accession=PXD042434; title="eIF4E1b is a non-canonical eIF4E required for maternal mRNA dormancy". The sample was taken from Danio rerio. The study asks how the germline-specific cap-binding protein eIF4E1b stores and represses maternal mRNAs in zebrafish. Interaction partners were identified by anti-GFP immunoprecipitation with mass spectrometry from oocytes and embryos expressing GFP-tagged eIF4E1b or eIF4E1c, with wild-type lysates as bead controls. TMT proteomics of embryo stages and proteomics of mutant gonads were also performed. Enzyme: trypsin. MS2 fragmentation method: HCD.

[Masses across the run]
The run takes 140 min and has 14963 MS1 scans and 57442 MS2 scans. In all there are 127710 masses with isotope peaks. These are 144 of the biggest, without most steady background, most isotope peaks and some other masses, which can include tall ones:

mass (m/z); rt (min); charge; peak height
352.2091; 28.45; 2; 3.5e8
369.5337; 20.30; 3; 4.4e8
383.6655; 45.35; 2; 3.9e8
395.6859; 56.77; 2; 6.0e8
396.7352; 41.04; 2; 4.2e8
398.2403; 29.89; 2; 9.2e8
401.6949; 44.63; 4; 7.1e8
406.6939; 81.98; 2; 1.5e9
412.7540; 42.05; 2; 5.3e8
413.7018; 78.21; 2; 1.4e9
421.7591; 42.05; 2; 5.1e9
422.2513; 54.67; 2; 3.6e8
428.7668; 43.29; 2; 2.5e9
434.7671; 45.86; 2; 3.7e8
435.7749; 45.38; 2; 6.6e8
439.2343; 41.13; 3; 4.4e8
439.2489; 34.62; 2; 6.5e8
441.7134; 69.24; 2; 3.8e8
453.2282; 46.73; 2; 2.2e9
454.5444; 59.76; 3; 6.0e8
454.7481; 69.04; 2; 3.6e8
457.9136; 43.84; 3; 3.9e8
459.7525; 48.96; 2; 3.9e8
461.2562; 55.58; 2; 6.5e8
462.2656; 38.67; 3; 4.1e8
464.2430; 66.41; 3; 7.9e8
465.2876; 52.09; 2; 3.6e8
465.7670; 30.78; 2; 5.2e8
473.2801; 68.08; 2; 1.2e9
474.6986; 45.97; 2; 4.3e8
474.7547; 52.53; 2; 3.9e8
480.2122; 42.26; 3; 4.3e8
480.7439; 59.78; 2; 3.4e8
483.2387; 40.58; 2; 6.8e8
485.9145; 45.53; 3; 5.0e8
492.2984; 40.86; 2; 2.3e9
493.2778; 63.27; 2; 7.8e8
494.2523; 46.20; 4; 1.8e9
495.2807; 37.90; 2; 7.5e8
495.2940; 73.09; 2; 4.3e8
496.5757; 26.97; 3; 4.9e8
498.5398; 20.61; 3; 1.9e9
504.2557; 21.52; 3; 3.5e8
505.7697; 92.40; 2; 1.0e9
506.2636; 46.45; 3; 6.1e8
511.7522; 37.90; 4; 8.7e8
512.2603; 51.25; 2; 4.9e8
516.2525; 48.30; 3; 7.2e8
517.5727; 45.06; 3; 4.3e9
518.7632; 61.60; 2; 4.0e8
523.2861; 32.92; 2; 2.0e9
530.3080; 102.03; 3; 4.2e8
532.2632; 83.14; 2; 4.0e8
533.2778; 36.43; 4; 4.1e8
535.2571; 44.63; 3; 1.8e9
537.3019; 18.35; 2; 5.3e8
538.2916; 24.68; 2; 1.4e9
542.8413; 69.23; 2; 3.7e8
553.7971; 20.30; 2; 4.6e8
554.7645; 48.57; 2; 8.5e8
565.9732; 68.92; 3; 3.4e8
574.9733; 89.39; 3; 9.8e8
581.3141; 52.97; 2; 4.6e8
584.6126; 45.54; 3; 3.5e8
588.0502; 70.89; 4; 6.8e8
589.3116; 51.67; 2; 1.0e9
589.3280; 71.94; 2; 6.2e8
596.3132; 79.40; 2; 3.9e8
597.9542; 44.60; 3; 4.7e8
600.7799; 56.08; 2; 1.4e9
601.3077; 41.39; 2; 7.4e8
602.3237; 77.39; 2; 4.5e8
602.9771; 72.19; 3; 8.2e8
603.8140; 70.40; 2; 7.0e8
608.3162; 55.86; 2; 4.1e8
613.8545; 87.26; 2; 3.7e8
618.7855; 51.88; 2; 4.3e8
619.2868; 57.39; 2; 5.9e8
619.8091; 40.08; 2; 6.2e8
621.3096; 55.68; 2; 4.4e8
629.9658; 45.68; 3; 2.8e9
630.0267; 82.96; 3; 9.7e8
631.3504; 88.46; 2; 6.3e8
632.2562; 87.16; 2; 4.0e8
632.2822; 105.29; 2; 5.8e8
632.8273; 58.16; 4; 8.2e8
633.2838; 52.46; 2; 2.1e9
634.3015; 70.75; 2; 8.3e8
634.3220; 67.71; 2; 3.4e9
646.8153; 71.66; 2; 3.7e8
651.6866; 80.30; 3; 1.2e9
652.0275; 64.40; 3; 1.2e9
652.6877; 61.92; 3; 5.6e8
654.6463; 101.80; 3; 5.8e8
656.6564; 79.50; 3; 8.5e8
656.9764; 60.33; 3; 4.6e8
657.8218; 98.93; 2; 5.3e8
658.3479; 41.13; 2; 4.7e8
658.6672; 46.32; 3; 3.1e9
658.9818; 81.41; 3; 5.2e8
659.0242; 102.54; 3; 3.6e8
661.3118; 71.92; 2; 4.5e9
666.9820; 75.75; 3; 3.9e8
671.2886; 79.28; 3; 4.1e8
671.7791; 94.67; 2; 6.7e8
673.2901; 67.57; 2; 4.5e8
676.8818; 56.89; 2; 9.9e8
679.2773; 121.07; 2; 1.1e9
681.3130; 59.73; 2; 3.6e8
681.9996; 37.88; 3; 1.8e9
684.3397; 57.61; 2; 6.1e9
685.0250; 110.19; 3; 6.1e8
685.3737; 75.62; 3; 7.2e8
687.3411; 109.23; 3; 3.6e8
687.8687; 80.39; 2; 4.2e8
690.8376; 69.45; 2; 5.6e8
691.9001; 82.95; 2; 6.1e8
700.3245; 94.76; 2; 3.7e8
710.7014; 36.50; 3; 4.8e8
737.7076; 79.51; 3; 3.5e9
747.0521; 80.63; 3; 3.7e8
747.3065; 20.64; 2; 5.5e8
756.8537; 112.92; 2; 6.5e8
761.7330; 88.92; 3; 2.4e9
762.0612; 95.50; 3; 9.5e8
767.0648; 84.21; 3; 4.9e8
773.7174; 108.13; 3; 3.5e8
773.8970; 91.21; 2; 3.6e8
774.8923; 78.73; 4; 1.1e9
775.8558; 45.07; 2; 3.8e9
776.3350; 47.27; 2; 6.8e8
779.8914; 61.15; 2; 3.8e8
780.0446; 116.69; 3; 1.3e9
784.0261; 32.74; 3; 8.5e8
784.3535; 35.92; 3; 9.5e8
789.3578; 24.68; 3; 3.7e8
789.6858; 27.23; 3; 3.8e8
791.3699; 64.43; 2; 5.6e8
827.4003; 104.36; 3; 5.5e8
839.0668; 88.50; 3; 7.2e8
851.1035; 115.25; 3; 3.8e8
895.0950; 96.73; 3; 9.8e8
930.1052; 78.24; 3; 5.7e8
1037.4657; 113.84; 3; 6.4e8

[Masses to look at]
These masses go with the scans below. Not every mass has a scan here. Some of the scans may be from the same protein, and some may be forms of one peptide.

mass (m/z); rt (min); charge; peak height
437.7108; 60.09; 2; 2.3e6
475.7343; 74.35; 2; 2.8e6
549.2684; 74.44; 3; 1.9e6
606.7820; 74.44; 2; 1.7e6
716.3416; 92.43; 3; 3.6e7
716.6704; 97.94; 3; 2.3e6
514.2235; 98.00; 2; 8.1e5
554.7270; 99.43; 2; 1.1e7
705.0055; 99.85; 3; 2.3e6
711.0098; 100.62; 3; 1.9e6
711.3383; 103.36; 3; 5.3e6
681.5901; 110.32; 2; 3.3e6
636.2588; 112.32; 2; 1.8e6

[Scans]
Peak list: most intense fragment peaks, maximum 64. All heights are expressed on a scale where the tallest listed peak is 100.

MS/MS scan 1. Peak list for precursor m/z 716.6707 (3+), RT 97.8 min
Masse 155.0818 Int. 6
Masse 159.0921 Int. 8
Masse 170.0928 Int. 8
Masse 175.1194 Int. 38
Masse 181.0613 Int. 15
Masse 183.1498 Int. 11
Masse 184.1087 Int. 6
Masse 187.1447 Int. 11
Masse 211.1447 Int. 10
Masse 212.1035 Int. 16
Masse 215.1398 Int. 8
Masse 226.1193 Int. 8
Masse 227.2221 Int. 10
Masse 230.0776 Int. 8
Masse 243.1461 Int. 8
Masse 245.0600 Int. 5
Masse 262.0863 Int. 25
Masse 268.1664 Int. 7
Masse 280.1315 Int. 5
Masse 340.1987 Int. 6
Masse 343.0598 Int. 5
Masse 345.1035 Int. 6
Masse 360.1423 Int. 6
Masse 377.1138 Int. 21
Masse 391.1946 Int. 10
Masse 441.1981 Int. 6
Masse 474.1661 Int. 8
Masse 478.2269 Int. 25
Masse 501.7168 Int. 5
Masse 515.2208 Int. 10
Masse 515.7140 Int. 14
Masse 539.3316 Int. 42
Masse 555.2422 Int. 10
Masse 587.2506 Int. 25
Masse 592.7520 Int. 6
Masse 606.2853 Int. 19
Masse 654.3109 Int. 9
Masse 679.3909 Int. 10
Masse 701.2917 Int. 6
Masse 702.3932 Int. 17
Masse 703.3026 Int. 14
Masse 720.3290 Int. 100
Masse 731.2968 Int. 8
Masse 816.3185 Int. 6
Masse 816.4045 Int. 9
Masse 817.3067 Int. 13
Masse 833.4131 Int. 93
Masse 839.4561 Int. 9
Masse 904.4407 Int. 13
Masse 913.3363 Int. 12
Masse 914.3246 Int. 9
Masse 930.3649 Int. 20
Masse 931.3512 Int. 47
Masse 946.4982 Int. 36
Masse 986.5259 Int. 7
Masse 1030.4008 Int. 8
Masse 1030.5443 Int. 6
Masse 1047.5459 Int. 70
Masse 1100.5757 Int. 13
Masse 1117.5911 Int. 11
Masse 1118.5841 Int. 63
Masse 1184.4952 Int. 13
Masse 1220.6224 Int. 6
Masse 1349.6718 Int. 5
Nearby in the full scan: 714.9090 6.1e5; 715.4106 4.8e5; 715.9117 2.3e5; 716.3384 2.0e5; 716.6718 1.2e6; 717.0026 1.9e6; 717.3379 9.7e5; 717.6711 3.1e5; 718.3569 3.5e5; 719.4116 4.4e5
Proposed peptide: NM(+15.99)DPLNDN(+0.98)VATLLNQSTDR - possible or NM(+15.99)DPLN(+0.98)DNVATLLNQSTDR - unlikely
From: Myosin-9 isoform X1 (myh9b, A0AC58J082)
Labelled peaks (best match): 720.3290 is y6, 833.4131 is y7, 1047.5459 is y9, 1118.5841 is y10, 931.3512 is b8, 175.1194 is y1, 946.4982 is y8, 478.2269 is y4, 587.2506 is b5, 262.0863 is b2, 377.1138 is b3, 606.2853 is y5, 703.3026 is y6-NH3, 1100.5757 is y10-H2O, 1184.4952 is b11-H2O, 913.3363 is b8-H2O, 183.1498 is int. PL-CO, 187.1447 is int. TL-CO, 555.2422 is int. PLNDN(+0.98), 211.1447 is int. PL, 391.1946 is y3, 654.3109 is int. PLNDN(+0.98)V, 914.3246 is b8-NH3, 230.0776 is int. ND, 474.1661 is b4, 215.1398 is int. TL, 701.2917 is b6, 816.3185 is b7, 345.1035 is int. NDN(+0.98), 245.0600 is b2-NH3

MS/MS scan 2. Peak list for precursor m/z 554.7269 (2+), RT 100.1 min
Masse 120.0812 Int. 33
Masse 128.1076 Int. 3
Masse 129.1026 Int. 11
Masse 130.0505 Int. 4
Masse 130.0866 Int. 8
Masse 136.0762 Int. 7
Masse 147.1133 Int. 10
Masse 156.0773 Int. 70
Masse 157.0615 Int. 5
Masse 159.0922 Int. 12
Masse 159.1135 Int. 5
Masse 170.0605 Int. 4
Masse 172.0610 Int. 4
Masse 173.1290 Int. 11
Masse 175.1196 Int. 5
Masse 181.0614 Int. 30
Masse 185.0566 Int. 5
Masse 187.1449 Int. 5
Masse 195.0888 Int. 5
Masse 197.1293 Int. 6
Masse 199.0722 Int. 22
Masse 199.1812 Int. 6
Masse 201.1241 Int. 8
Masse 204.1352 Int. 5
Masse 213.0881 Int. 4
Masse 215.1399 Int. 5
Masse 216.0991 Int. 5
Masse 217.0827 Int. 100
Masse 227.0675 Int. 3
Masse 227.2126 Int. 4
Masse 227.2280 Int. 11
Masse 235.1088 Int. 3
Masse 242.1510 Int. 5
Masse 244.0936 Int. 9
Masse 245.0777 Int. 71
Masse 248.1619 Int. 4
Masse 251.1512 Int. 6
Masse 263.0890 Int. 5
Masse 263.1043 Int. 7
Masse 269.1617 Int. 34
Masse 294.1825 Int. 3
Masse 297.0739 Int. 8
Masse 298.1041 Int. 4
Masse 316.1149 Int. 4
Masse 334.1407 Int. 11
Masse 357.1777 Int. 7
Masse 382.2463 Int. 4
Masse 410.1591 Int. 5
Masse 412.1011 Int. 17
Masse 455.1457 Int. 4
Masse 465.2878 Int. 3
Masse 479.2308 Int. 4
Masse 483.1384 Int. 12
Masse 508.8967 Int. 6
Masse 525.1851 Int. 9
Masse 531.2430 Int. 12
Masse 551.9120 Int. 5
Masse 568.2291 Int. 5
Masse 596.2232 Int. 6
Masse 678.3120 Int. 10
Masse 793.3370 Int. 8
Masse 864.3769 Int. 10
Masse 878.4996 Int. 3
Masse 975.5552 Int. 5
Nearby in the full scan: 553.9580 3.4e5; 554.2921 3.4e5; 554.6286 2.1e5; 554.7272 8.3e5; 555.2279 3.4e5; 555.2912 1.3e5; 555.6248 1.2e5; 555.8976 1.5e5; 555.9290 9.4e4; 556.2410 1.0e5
Proposed peptide: DEADFC[+45.9877]IIH - probable
From: Myosin-9 isoform X1 (myh9b, A0AC58J082)
Labelled peaks: 217.0827 is a2, 245.0777 is b2, 156.0773 is y1, 269.1617 is y2, 120.0812 is immonium F, 412.1011 is int. DFC[+45.9877], 483.1384 is int. ADFC[+45.9877], 531.2430 is y4, 334.1407 is int. ADF, 864.3769 is y7, 678.3120 is y5, 525.1851 is int. DFC[+45.9877]I, 297.0739 is int. FC[+45.9877], 793.3370 is y6, 263.1043 is int. DF, 251.1512 is y2-H2O, 410.1591 is int. FC[+45.9877]I, 263.0890 is int. C[+45.9877]I, 298.1041 is b3-H2O, 316.1149 is b3, 382.2463 is y3, 235.1088 is int. DF-CO, 227.0675 is b2-H2O

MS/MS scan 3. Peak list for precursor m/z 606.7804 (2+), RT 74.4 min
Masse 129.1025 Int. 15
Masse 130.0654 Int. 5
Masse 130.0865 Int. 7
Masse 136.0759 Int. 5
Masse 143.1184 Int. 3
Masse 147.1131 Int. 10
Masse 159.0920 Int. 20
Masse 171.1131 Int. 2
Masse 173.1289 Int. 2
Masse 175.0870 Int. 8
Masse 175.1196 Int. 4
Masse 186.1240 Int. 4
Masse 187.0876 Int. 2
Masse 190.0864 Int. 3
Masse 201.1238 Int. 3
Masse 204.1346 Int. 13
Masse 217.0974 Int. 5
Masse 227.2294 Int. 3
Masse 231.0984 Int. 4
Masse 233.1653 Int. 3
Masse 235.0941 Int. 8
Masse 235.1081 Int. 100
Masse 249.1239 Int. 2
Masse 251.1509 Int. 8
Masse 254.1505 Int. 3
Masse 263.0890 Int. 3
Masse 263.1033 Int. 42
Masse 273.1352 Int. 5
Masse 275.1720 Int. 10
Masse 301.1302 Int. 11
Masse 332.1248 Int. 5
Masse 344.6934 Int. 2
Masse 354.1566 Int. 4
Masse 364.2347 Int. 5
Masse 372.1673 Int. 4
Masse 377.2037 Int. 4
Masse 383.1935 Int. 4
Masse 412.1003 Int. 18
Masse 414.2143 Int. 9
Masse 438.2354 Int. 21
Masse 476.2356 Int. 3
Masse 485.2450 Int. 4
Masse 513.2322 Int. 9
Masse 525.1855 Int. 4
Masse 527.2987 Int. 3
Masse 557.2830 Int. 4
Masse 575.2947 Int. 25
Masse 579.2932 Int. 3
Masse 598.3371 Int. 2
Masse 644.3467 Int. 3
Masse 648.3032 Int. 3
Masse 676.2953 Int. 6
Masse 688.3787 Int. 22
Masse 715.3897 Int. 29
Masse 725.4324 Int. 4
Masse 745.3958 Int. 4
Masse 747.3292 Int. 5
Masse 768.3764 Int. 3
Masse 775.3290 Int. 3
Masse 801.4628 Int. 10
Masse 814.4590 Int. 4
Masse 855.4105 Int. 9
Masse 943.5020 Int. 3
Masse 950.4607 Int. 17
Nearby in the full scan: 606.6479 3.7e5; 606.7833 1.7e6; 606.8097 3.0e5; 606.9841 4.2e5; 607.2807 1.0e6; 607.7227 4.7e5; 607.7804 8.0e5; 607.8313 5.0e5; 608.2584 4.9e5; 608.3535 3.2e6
Proposed peptide: DFC[+45.9877]IIHYAGK - probable
From: Myosin-9 isoform X1 (myh9b, A0AC58J082)
Labelled peaks: 235.1081 is a2, 263.1033 is b2, 575.2947 is y5, 688.3787 is y6, 438.2354 is y4, 412.1003 is b3, 950.4607 is y8, 129.1025 is y1-H2O, 204.1346 is y2, 301.1302 is int. HY, 801.4628 is y7, 275.1720 is y3, 147.1131 is y1, 513.2322 is int. C[+45.9877]IIH, 414.2143 is int. IHY, 235.0941 is int. C[+45.9877]I-CO, 251.1509 is int. IH, 130.0865 is y1-NH3, 364.2347 is int. IIH, 136.0759 is immonium Y, 747.3292 is a6, 273.1352 is int. HY-CO, 186.1240 is y2-H2O, 372.1673 is int. HYA, 525.1855 is b4, 263.0890 is int. C[+45.9877]I, 527.2987 is int. IIHY, 775.3290 is b6, 344.6934 is y6^2

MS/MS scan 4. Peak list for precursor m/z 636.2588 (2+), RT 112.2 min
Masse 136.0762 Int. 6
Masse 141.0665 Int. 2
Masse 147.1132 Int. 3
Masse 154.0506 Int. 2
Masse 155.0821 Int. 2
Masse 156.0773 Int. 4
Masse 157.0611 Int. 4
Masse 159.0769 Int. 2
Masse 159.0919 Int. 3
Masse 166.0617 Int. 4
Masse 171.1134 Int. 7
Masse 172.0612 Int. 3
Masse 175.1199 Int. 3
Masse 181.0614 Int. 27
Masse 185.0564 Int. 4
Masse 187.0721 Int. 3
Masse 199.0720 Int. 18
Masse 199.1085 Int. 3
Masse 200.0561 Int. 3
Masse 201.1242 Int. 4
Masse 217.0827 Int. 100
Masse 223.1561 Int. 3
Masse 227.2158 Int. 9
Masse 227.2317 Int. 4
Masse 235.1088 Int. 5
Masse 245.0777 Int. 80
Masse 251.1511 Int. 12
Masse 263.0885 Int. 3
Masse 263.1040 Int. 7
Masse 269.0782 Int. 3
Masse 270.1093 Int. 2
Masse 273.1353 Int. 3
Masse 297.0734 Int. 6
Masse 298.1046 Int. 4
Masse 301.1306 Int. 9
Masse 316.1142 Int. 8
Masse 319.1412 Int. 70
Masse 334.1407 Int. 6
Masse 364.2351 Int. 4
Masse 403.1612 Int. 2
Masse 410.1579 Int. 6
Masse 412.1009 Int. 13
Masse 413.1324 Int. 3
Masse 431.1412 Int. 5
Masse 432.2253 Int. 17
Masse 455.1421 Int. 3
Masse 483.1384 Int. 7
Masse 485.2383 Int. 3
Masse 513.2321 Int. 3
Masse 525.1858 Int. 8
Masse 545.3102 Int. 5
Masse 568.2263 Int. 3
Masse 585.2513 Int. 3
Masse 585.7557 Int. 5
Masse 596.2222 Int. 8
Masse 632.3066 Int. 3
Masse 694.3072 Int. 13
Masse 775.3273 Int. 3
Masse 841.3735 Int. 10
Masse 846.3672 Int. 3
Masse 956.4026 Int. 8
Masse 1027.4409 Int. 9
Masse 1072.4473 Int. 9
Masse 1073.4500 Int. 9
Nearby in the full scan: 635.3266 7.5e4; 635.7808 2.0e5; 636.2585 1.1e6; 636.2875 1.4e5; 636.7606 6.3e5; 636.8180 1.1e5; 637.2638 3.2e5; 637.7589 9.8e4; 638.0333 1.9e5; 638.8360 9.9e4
Against scan 2, the neutral mass is about 163.06 Da heavier. The peaks in common include scan 2's b2 and b3. Moved by the same mass: scan 2's y1 to 319.1412 (y2 here), y2 to 432.2253 (y3 here), y3 to 545.3102 (y4 here), y4 to 694.3072 (y5 here), y5 to 841.3735 (y6 here).
Proposed peptide: DEADFC[+45.9877]IIHY - probable
From: Myosin-9 isoform X1 (myh9b, A0AC58J082)
Labelled peaks: 217.0827 is a2, 245.0777 is b2, 319.1412 is y2, 432.2253 is y3, 694.3072 is y5, 412.1009 is int. DFC[+45.9877], 251.1511 is int. IH, 841.3735 is y6, 301.1306 is y2-H2O, 1027.4409 is y8, 956.4026 is y7, 525.1858 is int. DFC[+45.9877]I, 316.1142 is b3, 483.1384 is int. ADFC[+45.9877], 263.1040 is int. DF, 136.0762 is immonium Y, 334.1407 is int. ADF, 297.0734 is int. FC[+45.9877], 410.1579 is int. FC[+45.9877]I, 235.1088 is int. DF-CO, 545.3102 is y4, 431.1412 is b4, 298.1046 is b3-H2O, 364.2351 is int. IIH, 513.2321 is int. C[+45.9877]IIH, 413.1324 is b4-H2O, 223.1561 is int. IH-CO, 263.0885 is int. C[+45.9877]I, 269.0782 is int. FC[+45.9877]-CO, 187.0721 is int. AD, 159.0769 is int. AD-CO

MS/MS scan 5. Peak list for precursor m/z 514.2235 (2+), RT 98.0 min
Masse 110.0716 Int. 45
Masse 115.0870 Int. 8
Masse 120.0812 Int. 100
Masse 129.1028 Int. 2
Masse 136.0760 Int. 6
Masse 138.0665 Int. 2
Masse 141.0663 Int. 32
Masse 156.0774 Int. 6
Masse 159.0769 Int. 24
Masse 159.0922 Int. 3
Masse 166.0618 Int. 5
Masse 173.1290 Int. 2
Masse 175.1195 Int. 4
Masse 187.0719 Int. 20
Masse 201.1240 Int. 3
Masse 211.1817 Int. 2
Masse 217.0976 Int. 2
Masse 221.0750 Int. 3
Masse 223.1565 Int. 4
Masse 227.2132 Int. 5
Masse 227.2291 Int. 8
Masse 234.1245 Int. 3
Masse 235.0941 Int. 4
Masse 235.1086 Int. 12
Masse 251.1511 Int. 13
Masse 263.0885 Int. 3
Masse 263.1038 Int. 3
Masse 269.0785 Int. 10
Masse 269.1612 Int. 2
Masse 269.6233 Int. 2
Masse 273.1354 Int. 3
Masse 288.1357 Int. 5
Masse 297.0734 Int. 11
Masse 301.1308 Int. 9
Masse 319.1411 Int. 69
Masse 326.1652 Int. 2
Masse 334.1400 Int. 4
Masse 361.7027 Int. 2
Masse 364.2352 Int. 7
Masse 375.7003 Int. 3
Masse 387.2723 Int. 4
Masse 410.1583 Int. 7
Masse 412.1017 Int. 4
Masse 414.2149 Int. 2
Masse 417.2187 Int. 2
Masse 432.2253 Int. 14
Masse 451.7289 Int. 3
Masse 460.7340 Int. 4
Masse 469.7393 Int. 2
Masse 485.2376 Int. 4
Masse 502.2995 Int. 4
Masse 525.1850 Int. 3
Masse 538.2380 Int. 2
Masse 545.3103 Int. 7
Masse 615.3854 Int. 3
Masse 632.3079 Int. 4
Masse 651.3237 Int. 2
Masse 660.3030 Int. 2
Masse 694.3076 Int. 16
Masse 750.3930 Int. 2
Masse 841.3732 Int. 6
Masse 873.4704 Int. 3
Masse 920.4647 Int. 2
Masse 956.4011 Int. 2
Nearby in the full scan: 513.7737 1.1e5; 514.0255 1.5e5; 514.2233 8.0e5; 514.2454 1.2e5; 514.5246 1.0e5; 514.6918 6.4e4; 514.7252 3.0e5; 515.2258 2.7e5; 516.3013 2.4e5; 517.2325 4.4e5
Against scan 4, the neutral mass is about 244.07 Da lighter. The peaks in common include that scan's y2, y3, y4, y5, y6 and y7. Shifted by that mass: scan 4's b4 to 187.0719 (b2 here).
Proposed peptide: ADFC[+45.9877]IIHY - probable
From: Myosin-9 isoform X1 (myh9b, A0AC58J082)
Labelled peaks: 120.0812 is immonium F, 319.1411 is y2, 110.0716 is immonium H, 159.0769 is a2, 187.0719 is b2, 694.3076 is y5, 432.2253 is y3, 251.1511 is int. IH, 235.1086 is int. DF-CO, 297.0734 is int. FC[+45.9877], 269.0785 is int. FC[+45.9877]-CO, 301.1308 is y2-H2O, 410.1583 is int. FC[+45.9877]I, 545.3103 is y4, 364.2352 is int. IIH, 136.0760 is immonium Y, 841.3732 is y6, 412.1017 is int. DFC[+45.9877], 334.1400 is b3, 235.0941 is int. C[+45.9877]I-CO, 223.1565 is int. IH-CO, 263.1038 is int. DF, 263.0885 is int. C[+45.9877]I, 525.1850 is int. DFC[+45.9877]I, 956.4011 is y7, 414.2149 is y3-H2O

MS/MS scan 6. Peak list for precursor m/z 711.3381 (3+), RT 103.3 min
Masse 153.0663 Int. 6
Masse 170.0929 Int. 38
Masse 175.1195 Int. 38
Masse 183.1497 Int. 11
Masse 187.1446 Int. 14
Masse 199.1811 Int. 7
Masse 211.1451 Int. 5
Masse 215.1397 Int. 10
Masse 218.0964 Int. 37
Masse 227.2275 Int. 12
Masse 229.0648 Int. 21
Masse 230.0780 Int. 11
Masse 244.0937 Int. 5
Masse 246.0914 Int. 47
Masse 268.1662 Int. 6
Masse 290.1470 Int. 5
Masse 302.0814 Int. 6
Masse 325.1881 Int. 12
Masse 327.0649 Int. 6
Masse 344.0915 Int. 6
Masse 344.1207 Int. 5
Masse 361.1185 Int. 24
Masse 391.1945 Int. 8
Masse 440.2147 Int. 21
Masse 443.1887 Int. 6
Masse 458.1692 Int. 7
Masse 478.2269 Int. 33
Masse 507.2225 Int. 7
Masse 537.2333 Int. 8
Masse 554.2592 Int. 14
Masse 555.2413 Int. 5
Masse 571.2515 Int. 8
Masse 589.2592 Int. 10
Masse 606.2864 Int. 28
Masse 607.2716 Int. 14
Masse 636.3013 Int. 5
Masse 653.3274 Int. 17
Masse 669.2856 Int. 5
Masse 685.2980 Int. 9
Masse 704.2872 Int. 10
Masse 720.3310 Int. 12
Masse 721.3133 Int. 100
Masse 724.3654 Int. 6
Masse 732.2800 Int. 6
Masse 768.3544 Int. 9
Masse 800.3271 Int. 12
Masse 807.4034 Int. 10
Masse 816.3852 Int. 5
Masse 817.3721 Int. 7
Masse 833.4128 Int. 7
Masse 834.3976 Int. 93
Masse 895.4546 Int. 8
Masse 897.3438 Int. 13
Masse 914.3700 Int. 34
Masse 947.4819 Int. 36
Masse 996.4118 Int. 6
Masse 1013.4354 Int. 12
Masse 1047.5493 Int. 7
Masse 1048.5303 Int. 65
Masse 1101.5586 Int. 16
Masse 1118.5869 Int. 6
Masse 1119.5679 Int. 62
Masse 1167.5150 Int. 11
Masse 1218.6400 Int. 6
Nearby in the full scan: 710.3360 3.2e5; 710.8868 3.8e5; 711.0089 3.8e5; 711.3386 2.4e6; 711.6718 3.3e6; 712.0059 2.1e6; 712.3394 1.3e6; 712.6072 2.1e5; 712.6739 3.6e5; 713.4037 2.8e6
Proposed peptide: NMDPLNDNVATLLN(+0.98)QSTDR - possible or NMDPLNDNVATLLNQ(+0.98)STDR - possible
From: Myosin-9 isoform X1 (myh9b, A0AC58J082)
Labelled peaks (best match): 721.3133 is y6, 834.3976 is y7, 1048.5303 is y9, 1119.5679 is y10, 246.0914 is b2, 175.1195 is y1, 218.0964 is a2, 947.4819 is y8, 914.3700 is b8, 478.2269 is y4, 606.2864 is y5, 361.1185 is b3, 440.2147 is int. DPLN, 229.0648 is b2-NH3, 653.3274 is int. PLNDNV, 1101.5586 is y10-H2O, 554.2592 is int. PLNDN, 187.1446 is int. TL-CO, 897.3438 is b8-NH3, 1013.4354 is b9, 800.3271 is b7, 325.1881 is int. PLN, 1167.5150 is b11-H2O, 230.0780 is int. ND, 183.1497 is int. PL-CO, 704.2872 is y6-NH3, 589.2592 is y5-NH3, 215.1397 is int. TL, 685.2980 is b6, 391.1945 is y3, 571.2515 is b5, 817.3721 is y7-NH3, 458.1692 is b4, 344.0915 is b3-NH3, 1218.6400 is y11, 996.4118 is b9-NH3, 443.1887 is int. NDNV, 344.1207 is int. NDN, 290.1470 is y2, 244.0937 is int. N(+0.98)Q, 211.1451 is int. PL, 816.3852 is y7-H2O

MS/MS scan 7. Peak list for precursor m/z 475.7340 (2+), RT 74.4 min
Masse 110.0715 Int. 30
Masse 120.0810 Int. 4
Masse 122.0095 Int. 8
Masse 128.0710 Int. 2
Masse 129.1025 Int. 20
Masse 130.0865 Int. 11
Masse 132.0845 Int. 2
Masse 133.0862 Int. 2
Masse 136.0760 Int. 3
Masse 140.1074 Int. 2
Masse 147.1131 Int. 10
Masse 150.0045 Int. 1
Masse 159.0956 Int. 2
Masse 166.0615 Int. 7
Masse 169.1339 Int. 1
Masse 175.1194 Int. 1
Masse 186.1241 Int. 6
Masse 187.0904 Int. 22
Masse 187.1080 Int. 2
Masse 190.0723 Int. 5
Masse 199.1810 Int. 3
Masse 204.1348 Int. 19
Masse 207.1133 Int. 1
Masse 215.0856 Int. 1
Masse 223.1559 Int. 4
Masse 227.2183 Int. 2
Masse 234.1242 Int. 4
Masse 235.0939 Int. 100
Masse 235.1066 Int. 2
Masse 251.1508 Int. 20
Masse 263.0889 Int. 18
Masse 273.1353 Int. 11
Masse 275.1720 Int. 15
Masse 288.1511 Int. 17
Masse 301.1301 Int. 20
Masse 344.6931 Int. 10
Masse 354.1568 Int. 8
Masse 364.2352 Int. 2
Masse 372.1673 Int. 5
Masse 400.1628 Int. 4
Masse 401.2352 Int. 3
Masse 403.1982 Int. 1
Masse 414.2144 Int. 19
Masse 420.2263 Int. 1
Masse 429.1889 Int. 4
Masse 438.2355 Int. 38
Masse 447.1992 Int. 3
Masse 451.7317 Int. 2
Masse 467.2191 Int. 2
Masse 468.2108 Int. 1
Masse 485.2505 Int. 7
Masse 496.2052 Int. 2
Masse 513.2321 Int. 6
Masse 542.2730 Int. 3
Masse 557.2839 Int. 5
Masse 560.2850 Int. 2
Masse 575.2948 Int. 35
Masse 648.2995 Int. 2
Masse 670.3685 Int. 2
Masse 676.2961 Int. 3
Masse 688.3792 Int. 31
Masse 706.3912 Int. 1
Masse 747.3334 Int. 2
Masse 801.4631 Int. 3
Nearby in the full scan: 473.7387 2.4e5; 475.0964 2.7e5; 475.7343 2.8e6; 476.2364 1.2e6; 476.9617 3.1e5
Against scan 3, this peptide measures about 262.09 Da lighter. The peaks in common include scan 3's y1, y2, y3, y4, y5, y6, y6^2 and y7. Shifted by that mass: scan 3's b4 to 263.0889 (b2 here), b6 to 513.2321 (b4 here).
Proposed peptide: C[+45.9877]IIHYAGK - probable
From: Myosin-9 isoform X1 (myh9b, A0AC58J082)
Labelled peaks: 235.0939 is a2, 438.2355 is y4, 575.2948 is y5, 688.3792 is y6, 110.0715 is immonium H, 251.1508 is int. IH, 129.1025 is y1-H2O, 301.1301 is int. HY, 414.2144 is int. IHY, 204.1348 is y2, 263.0889 is b2, 288.1511 is y5^2, 275.1720 is y3, 130.0865 is y1-NH3, 273.1353 is int. HY-CO, 147.1131 is y1, 344.6931 is y6^2, 122.0095 is a1, 485.2505 is int. IHYA, 513.2321 is b4, 186.1241 is y2-H2O, 372.1673 is int. HYA, 223.1559 is int. IH-CO, 429.1889 is int. HYAG, 676.2961 is b5, 401.2352 is y7^2, 136.0760 is immonium Y, 801.4631 is y7, 364.2352 is int. IIH, 235.1066 is int. YA, 648.2995 is a5, 187.1080 is y2-NH3, 747.3334 is b6, 467.2191 is precursor-NH3^2, 207.1133 is int. YA-CO, 420.2263 is y4-H2O

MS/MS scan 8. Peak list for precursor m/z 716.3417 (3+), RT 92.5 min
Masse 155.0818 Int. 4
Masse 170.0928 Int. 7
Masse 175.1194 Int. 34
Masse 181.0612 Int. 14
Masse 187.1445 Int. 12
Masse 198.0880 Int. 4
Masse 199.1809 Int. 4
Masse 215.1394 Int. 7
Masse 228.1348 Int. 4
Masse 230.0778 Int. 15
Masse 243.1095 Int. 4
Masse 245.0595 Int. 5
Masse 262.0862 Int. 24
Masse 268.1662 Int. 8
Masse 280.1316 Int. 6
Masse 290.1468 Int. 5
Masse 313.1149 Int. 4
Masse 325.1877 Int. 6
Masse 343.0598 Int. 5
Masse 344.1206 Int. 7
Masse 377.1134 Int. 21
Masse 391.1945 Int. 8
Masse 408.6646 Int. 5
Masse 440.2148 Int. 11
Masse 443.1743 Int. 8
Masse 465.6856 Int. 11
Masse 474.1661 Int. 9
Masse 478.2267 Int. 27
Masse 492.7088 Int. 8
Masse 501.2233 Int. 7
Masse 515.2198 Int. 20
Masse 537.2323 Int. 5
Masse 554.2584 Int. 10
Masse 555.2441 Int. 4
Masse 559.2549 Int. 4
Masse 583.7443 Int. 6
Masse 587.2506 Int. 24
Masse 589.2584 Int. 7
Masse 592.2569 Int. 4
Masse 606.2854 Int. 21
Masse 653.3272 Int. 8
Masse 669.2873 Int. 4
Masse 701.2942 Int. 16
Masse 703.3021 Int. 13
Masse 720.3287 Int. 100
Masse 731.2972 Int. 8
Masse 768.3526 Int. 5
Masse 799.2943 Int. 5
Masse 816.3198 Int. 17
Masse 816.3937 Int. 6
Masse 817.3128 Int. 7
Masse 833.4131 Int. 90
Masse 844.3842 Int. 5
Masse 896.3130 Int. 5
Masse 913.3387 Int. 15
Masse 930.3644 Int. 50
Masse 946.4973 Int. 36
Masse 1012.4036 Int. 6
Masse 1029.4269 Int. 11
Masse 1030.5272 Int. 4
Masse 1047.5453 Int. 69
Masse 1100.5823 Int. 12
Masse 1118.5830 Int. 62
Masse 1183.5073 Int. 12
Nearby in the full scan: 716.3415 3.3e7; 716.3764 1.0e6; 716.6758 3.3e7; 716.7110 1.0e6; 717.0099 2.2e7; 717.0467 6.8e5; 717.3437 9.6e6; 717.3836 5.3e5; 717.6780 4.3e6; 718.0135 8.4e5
Proposed peptide: NM(+15.99)DPLNDNVATLLNQSTDR - confident
From: Myosin-9 isoform X1 (myh9b, A0AC58J082)
Labelled peaks: 720.3287 is y6, 833.4131 is y7, 1047.5453 is y9, 1118.5830 is y10, 930.3644 is b8, 946.4973 is y8, 175.1194 is y1, 478.2267 is y4, 587.2506 is b5, 262.0862 is b2, 377.1134 is b3, 606.2854 is y5, 816.3198 is b7, 701.2942 is b6, 913.3387 is b8-NH3, 230.0778 is int. ND, 703.3021 is y6-NH3, 1100.5823 is y10-H2O, 1183.5073 is b11-H2O, 187.1445 is int. TL-CO, 440.2148 is int. DPLN, 1029.4269 is b9, 554.2584 is int. PLNDN, 474.1661 is b4, 653.3272 is int. PLNDNV, 391.1945 is y3, 589.2584 is y5-NH3, 215.1394 is int. TL, 344.1206 is int. NDN, 1012.4036 is b9-NH3, 816.3937 is y7-NH3, 325.1877 is int. PLN, 245.0595 is b2-NH3, 799.2943 is b7-NH3, 290.1468 is y2, 1030.5272 is y9-NH3, 243.1095 is int. NQ, 198.0880 is b2-CH4SO, 313.1149 is b3-CH4SO, 228.1348 is int. LN, 559.2549 is a5

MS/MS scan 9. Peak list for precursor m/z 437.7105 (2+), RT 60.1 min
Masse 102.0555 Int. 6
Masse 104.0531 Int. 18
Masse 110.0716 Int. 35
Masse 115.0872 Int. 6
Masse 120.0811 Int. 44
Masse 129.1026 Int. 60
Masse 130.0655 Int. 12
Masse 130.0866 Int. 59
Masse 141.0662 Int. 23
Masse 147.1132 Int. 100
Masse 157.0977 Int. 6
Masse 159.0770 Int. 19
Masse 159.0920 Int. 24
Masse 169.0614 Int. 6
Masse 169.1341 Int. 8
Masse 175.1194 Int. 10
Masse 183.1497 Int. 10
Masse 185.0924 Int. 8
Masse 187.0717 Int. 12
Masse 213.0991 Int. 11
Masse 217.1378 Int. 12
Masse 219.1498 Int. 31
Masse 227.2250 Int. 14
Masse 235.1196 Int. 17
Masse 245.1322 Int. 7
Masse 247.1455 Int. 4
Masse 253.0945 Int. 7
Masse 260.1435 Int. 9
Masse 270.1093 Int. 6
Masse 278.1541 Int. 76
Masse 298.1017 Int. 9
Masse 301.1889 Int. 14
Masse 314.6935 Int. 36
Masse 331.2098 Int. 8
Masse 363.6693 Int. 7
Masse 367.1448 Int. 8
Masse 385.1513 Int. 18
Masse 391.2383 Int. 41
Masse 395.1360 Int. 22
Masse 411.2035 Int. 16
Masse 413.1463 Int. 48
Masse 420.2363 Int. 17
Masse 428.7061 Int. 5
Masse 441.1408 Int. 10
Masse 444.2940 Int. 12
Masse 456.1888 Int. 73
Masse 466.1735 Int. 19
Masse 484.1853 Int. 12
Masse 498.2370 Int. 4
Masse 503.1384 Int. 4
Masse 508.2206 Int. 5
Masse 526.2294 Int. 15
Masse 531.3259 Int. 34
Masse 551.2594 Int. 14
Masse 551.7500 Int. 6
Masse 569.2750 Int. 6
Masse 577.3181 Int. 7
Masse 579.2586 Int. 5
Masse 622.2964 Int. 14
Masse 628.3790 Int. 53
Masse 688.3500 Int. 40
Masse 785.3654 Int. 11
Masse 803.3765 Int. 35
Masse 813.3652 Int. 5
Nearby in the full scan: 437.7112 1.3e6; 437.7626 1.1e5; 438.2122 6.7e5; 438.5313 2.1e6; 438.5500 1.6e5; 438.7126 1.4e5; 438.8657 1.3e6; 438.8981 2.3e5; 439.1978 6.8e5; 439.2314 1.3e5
Proposed peptide: ADE(-18.01)WLMK - probable or AD(-18.01)EWLMK - unlikely
From: Myosin-9 isoform X1 (myh9b, A0AC58J082)
Labelled peaks (best match): 147.1132 is y1, 278.1541 is y2, 456.1888 is a4, 129.1026 is y1-H2O, 130.0866 is y1-NH3, 413.1463 is int. DE(-18.01)W, 391.2383 is y3, 688.3500 is y5, 803.3765 is y6, 159.0920 is immonium W, 395.1360 is int. DE(-18.01)W-H2O, 466.1735 is b4-H2O, 159.0770 is a2, 104.0531 is immonium M, 411.2035 is int. E(-18.01)WL, 526.2294 is int. DE(-18.01)WL, 187.0717 is b2, 484.1853 is b4, 785.3654 is y6-H2O, 260.1435 is y2-H2O, 298.1017 is b3, 577.3181 is y4, 270.1093 is a3, 169.0614 is b2-H2O, 428.7061 is precursor-H2O^2, 579.2586 is b5-H2O

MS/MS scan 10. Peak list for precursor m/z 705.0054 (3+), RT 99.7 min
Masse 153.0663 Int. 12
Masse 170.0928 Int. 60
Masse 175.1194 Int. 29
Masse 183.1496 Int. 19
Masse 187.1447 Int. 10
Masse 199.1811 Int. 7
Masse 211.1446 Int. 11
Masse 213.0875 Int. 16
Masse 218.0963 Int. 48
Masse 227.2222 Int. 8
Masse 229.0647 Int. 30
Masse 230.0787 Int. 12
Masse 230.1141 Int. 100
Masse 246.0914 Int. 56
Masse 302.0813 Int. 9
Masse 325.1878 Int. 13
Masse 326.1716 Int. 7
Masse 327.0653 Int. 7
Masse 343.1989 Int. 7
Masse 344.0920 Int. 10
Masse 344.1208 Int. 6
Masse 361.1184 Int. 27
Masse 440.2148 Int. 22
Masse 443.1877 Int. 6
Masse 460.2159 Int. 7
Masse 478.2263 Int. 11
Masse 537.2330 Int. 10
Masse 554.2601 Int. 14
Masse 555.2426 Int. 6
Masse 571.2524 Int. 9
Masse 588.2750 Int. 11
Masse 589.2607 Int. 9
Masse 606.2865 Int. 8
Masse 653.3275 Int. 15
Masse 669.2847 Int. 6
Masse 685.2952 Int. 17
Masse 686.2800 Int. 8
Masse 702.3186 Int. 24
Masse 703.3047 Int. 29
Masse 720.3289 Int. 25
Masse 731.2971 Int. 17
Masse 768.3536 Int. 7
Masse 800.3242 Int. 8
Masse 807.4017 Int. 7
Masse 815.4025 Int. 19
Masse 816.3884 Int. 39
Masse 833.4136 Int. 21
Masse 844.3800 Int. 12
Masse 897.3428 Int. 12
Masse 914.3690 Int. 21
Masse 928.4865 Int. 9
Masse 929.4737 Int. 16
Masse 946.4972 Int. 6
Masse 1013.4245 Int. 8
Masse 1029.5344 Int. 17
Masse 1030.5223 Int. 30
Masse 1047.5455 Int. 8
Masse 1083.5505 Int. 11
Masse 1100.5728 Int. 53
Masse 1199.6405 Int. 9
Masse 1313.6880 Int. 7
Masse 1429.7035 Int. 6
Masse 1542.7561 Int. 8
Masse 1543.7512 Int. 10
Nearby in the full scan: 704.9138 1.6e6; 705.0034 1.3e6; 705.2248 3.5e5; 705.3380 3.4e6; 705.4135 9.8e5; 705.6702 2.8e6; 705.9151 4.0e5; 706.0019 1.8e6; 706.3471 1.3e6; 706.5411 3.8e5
Compared with scan 8, the neutral mass is about 34.01 Da lighter. Shared peaks include that scan's y1, y4, y5, y6, y7 and y8.
Proposed peptide: NMDPLNDNVAT(-18.01)LLNQSTDR - probable
From: Myosin-9 isoform X1 (myh9b, A0AC58J082)
Labelled peaks: 246.0914 is b2, 1100.5728 is y10, 218.0963 is a2, 816.3884 is y7-NH3, 229.0647 is b2-NH3, 175.1194 is y1, 703.3047 is y6-NH3, 361.1184 is b3, 720.3289 is y6, 702.3186 is y6-H2O, 440.2148 is int. DPLN, 833.4136 is y7, 914.3690 is b8, 815.4025 is y7-H2O, 183.1496 is int. PL-CO, 685.2952 is b6, 1029.5344 is y9, 213.0875 is int. DP, 929.4737 is y8-NH3, 653.3275 is int. PLNDNV, 554.2601 is int. PLNDN, 325.1878 is int. PLN, 230.0787 is int. ND, 897.3428 is b8-NH3, 211.1446 is int. PL, 1083.5505 is y10-NH3, 478.2263 is y4, 588.2750 is y5-H2O, 1543.7512 is y14+i, 344.0920 is b3-NH3, 571.2524 is b5, 1199.6405 is y11, 589.2607 is y5-NH3, 928.4865 is y8-H2O, 606.2865 is y5, 800.3242 is b7, 1542.7561 is y14, 460.2159 is y4-H2O, 1313.6880 is y12, 326.1716 is int. DPL, 344.1208 is int. NDN, 946.4972 is y8, 443.1877 is int. NDNV

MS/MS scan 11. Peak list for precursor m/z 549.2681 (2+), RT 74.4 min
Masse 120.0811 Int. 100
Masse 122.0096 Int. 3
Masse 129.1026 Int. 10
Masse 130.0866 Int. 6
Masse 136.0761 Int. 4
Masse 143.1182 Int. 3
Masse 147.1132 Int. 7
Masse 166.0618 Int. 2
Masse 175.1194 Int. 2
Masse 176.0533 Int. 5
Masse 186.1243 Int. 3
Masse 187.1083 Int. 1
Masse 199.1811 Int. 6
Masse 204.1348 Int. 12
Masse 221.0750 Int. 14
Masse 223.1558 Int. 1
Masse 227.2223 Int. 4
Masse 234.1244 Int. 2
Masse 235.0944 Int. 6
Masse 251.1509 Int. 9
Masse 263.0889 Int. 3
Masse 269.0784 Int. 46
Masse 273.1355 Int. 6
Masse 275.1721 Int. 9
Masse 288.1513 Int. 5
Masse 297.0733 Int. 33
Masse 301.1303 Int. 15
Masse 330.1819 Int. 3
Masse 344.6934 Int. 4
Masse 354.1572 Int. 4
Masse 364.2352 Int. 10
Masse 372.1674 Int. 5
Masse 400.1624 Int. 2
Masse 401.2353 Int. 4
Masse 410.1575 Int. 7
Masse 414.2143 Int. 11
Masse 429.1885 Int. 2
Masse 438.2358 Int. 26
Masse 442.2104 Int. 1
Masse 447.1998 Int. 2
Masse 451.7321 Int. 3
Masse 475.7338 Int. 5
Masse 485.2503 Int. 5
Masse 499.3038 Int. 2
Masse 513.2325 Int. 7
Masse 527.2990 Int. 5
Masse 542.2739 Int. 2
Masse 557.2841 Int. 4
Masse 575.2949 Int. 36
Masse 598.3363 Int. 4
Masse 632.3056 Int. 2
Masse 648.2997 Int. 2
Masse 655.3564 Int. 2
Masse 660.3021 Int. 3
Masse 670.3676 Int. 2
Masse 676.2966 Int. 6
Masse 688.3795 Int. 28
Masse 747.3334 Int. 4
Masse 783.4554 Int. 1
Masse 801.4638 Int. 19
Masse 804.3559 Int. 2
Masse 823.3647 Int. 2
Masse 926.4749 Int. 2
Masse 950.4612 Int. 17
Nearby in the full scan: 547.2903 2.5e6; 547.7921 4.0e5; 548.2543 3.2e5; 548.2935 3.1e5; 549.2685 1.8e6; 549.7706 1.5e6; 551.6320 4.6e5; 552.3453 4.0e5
Compared with scan 3, the neutral mass is about 115.02 Da lighter. The two peak together, so the shorter may have broken off the longer in the ion source. The peaks in common include that scan's y2, y3, y4, y5, y6, y6^2, y7 and y8. Moved by the same mass: scan 3's b3 to 297.0733 (b2 here), b4 to 410.1575 (b3 here), b6 to 660.3021 (b5 here).
Proposed peptide: FC[+45.9877]IIHYAGK - probable
From: Myosin-9 isoform X1 (myh9b, A0AC58J082)
Labelled peaks: 120.0811 is immonium F, 269.0784 is a2, 575.2949 is y5, 297.0733 is b2, 688.3795 is y6, 438.2358 is y4, 801.4638 is y7, 950.4612 is y8, 301.1303 is int. HY, 204.1348 is y2, 414.2143 is int. IHY, 364.2352 is int. IIH, 129.1026 is y1-H2O, 275.1721 is y3, 251.1509 is int. IH, 147.1132 is y1, 513.2325 is int. C[+45.9877]IIH, 410.1575 is b3, 273.1355 is int. HY-CO, 235.0944 is int. C[+45.9877]I-CO, 130.0866 is y1-NH3, 475.7338 is y8^2, 485.2503 is int. IHYA, 527.2990 is int. IIHY, 288.1513 is y5^2, 372.1674 is int. HYA, 136.0761 is immonium Y, 401.2353 is y7^2, 344.6934 is y6^2, 660.3021 is b5, 263.0889 is int. C[+45.9877]I, 186.1243 is y2-H2O, 429.1885 is int. HYAG, 823.3647 is b6, 632.3056 is a5, 187.1083 is y2-NH3, 223.1558 is int. IH-CO

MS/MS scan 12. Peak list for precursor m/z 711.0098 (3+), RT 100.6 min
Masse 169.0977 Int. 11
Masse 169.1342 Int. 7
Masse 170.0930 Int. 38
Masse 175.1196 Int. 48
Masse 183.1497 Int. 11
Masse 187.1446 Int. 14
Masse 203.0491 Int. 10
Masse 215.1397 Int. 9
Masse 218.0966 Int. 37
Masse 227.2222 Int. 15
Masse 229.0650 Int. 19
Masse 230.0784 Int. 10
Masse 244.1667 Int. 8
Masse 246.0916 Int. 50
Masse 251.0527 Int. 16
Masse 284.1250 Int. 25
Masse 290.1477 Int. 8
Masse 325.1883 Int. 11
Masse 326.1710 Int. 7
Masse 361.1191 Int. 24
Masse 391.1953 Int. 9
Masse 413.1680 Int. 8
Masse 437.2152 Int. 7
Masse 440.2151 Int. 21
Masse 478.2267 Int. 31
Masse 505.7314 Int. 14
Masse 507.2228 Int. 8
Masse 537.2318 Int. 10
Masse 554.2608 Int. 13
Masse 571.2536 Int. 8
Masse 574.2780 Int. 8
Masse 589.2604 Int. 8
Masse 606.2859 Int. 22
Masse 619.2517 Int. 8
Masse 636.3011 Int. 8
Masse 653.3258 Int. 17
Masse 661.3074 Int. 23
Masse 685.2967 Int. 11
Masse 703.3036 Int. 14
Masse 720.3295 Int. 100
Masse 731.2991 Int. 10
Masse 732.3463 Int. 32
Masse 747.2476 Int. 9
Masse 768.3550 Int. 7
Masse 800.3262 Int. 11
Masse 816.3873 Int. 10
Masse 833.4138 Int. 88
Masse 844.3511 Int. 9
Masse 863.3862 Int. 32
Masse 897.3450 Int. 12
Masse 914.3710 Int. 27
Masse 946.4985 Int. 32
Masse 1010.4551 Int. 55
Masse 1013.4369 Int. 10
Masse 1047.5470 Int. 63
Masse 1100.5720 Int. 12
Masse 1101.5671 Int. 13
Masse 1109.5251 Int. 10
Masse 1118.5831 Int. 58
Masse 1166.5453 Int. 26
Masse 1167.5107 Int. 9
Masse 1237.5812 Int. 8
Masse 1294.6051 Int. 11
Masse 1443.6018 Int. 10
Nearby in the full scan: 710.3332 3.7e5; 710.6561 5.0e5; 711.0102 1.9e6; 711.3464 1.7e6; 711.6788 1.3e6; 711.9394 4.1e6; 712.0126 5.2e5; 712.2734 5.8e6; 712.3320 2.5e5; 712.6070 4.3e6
Relative to scan 8, this peptide measures about 16.00 Da lighter. The peaks in common include scan 8's y3, y4, y5, y6, y7, y8, y9 and y10. Moved by the same mass: scan 8's b2 to 246.0916, b3 to 361.1191, b5 to 571.2536, b6 to 685.2967, b7 to 800.3262.
Proposed peptide: NMDPLNDNVATLLNQSTDR - confident
From: Myosin-9 isoform X1 (myh9b, A0AC58J082)
Labelled peaks: 720.3295 is y6, 833.4138 is y7, 1047.5470 is y9, 1118.5831 is y10, 246.0916 is b2, 175.1196 is y1, 218.0966 is a2, 946.4985 is y8, 478.2267 is y4, 914.3710 is b8, 361.1191 is b3, 606.2859 is y5, 440.2151 is int. DPLN, 229.0650 is b2-NH3, 653.3258 is int. PLNDNV, 703.3036 is y6-NH3, 187.1446 is int. TL-CO, 554.2608 is int. PLNDN, 1101.5671 is y10-NH3, 897.3450 is b8-NH3, 1100.5720 is y10-H2O, 800.3262 is b7, 685.2967 is b6, 325.1883 is int. PLN, 230.0784 is int. ND, 1013.4369 is b9, 816.3873 is y7-NH3, 215.1397 is int. TL, 391.1953 is y3, 1167.5107 is b11-H2O, 571.2536 is b5, 290.1477 is y2, 589.2604 is y5-NH3, 326.1710 is int. DPL

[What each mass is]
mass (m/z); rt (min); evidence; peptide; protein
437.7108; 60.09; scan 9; ADE(-18.01)WLMK (site uncertain); myh9b
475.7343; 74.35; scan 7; C[+45.9877]IIHYAGK; myh9b
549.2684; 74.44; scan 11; FC[+45.9877]IIHYAGK; myh9b
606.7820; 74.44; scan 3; DFC[+45.9877]IIHYAGK; myh9b
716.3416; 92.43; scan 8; NM(+15.99)DPLNDNVATLLNQSTDR; myh9b
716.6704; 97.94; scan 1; NM(+15.99)DPLNDN(+0.98)VATLLNQSTDR (site uncertain); myh9b
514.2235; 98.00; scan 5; ADFC[+45.9877]IIHY; myh9b
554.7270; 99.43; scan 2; DEADFC[+45.9877]IIH; myh9b
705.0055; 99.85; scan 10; NMDPLNDNVAT(-18.01)LLNQSTDR; myh9b
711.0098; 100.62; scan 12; NMDPLNDNVATLLNQSTDR; myh9b
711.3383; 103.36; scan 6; NMDPLNDNVATLLN(+0.98)QSTDR (site uncertain); myh9b
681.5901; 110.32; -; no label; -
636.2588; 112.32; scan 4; DEADFC[+45.9877]IIHY; myh9b

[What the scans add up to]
- Scans 1, 2, 3, 4, 5, 6, 7, 8, 9, 10, 11 and 12: 8 peptides of Myosin-9 isoform X1 (myh9b, A0AC58J082). These scans cover residues 569-581 and 586-611 of its 1960 residues.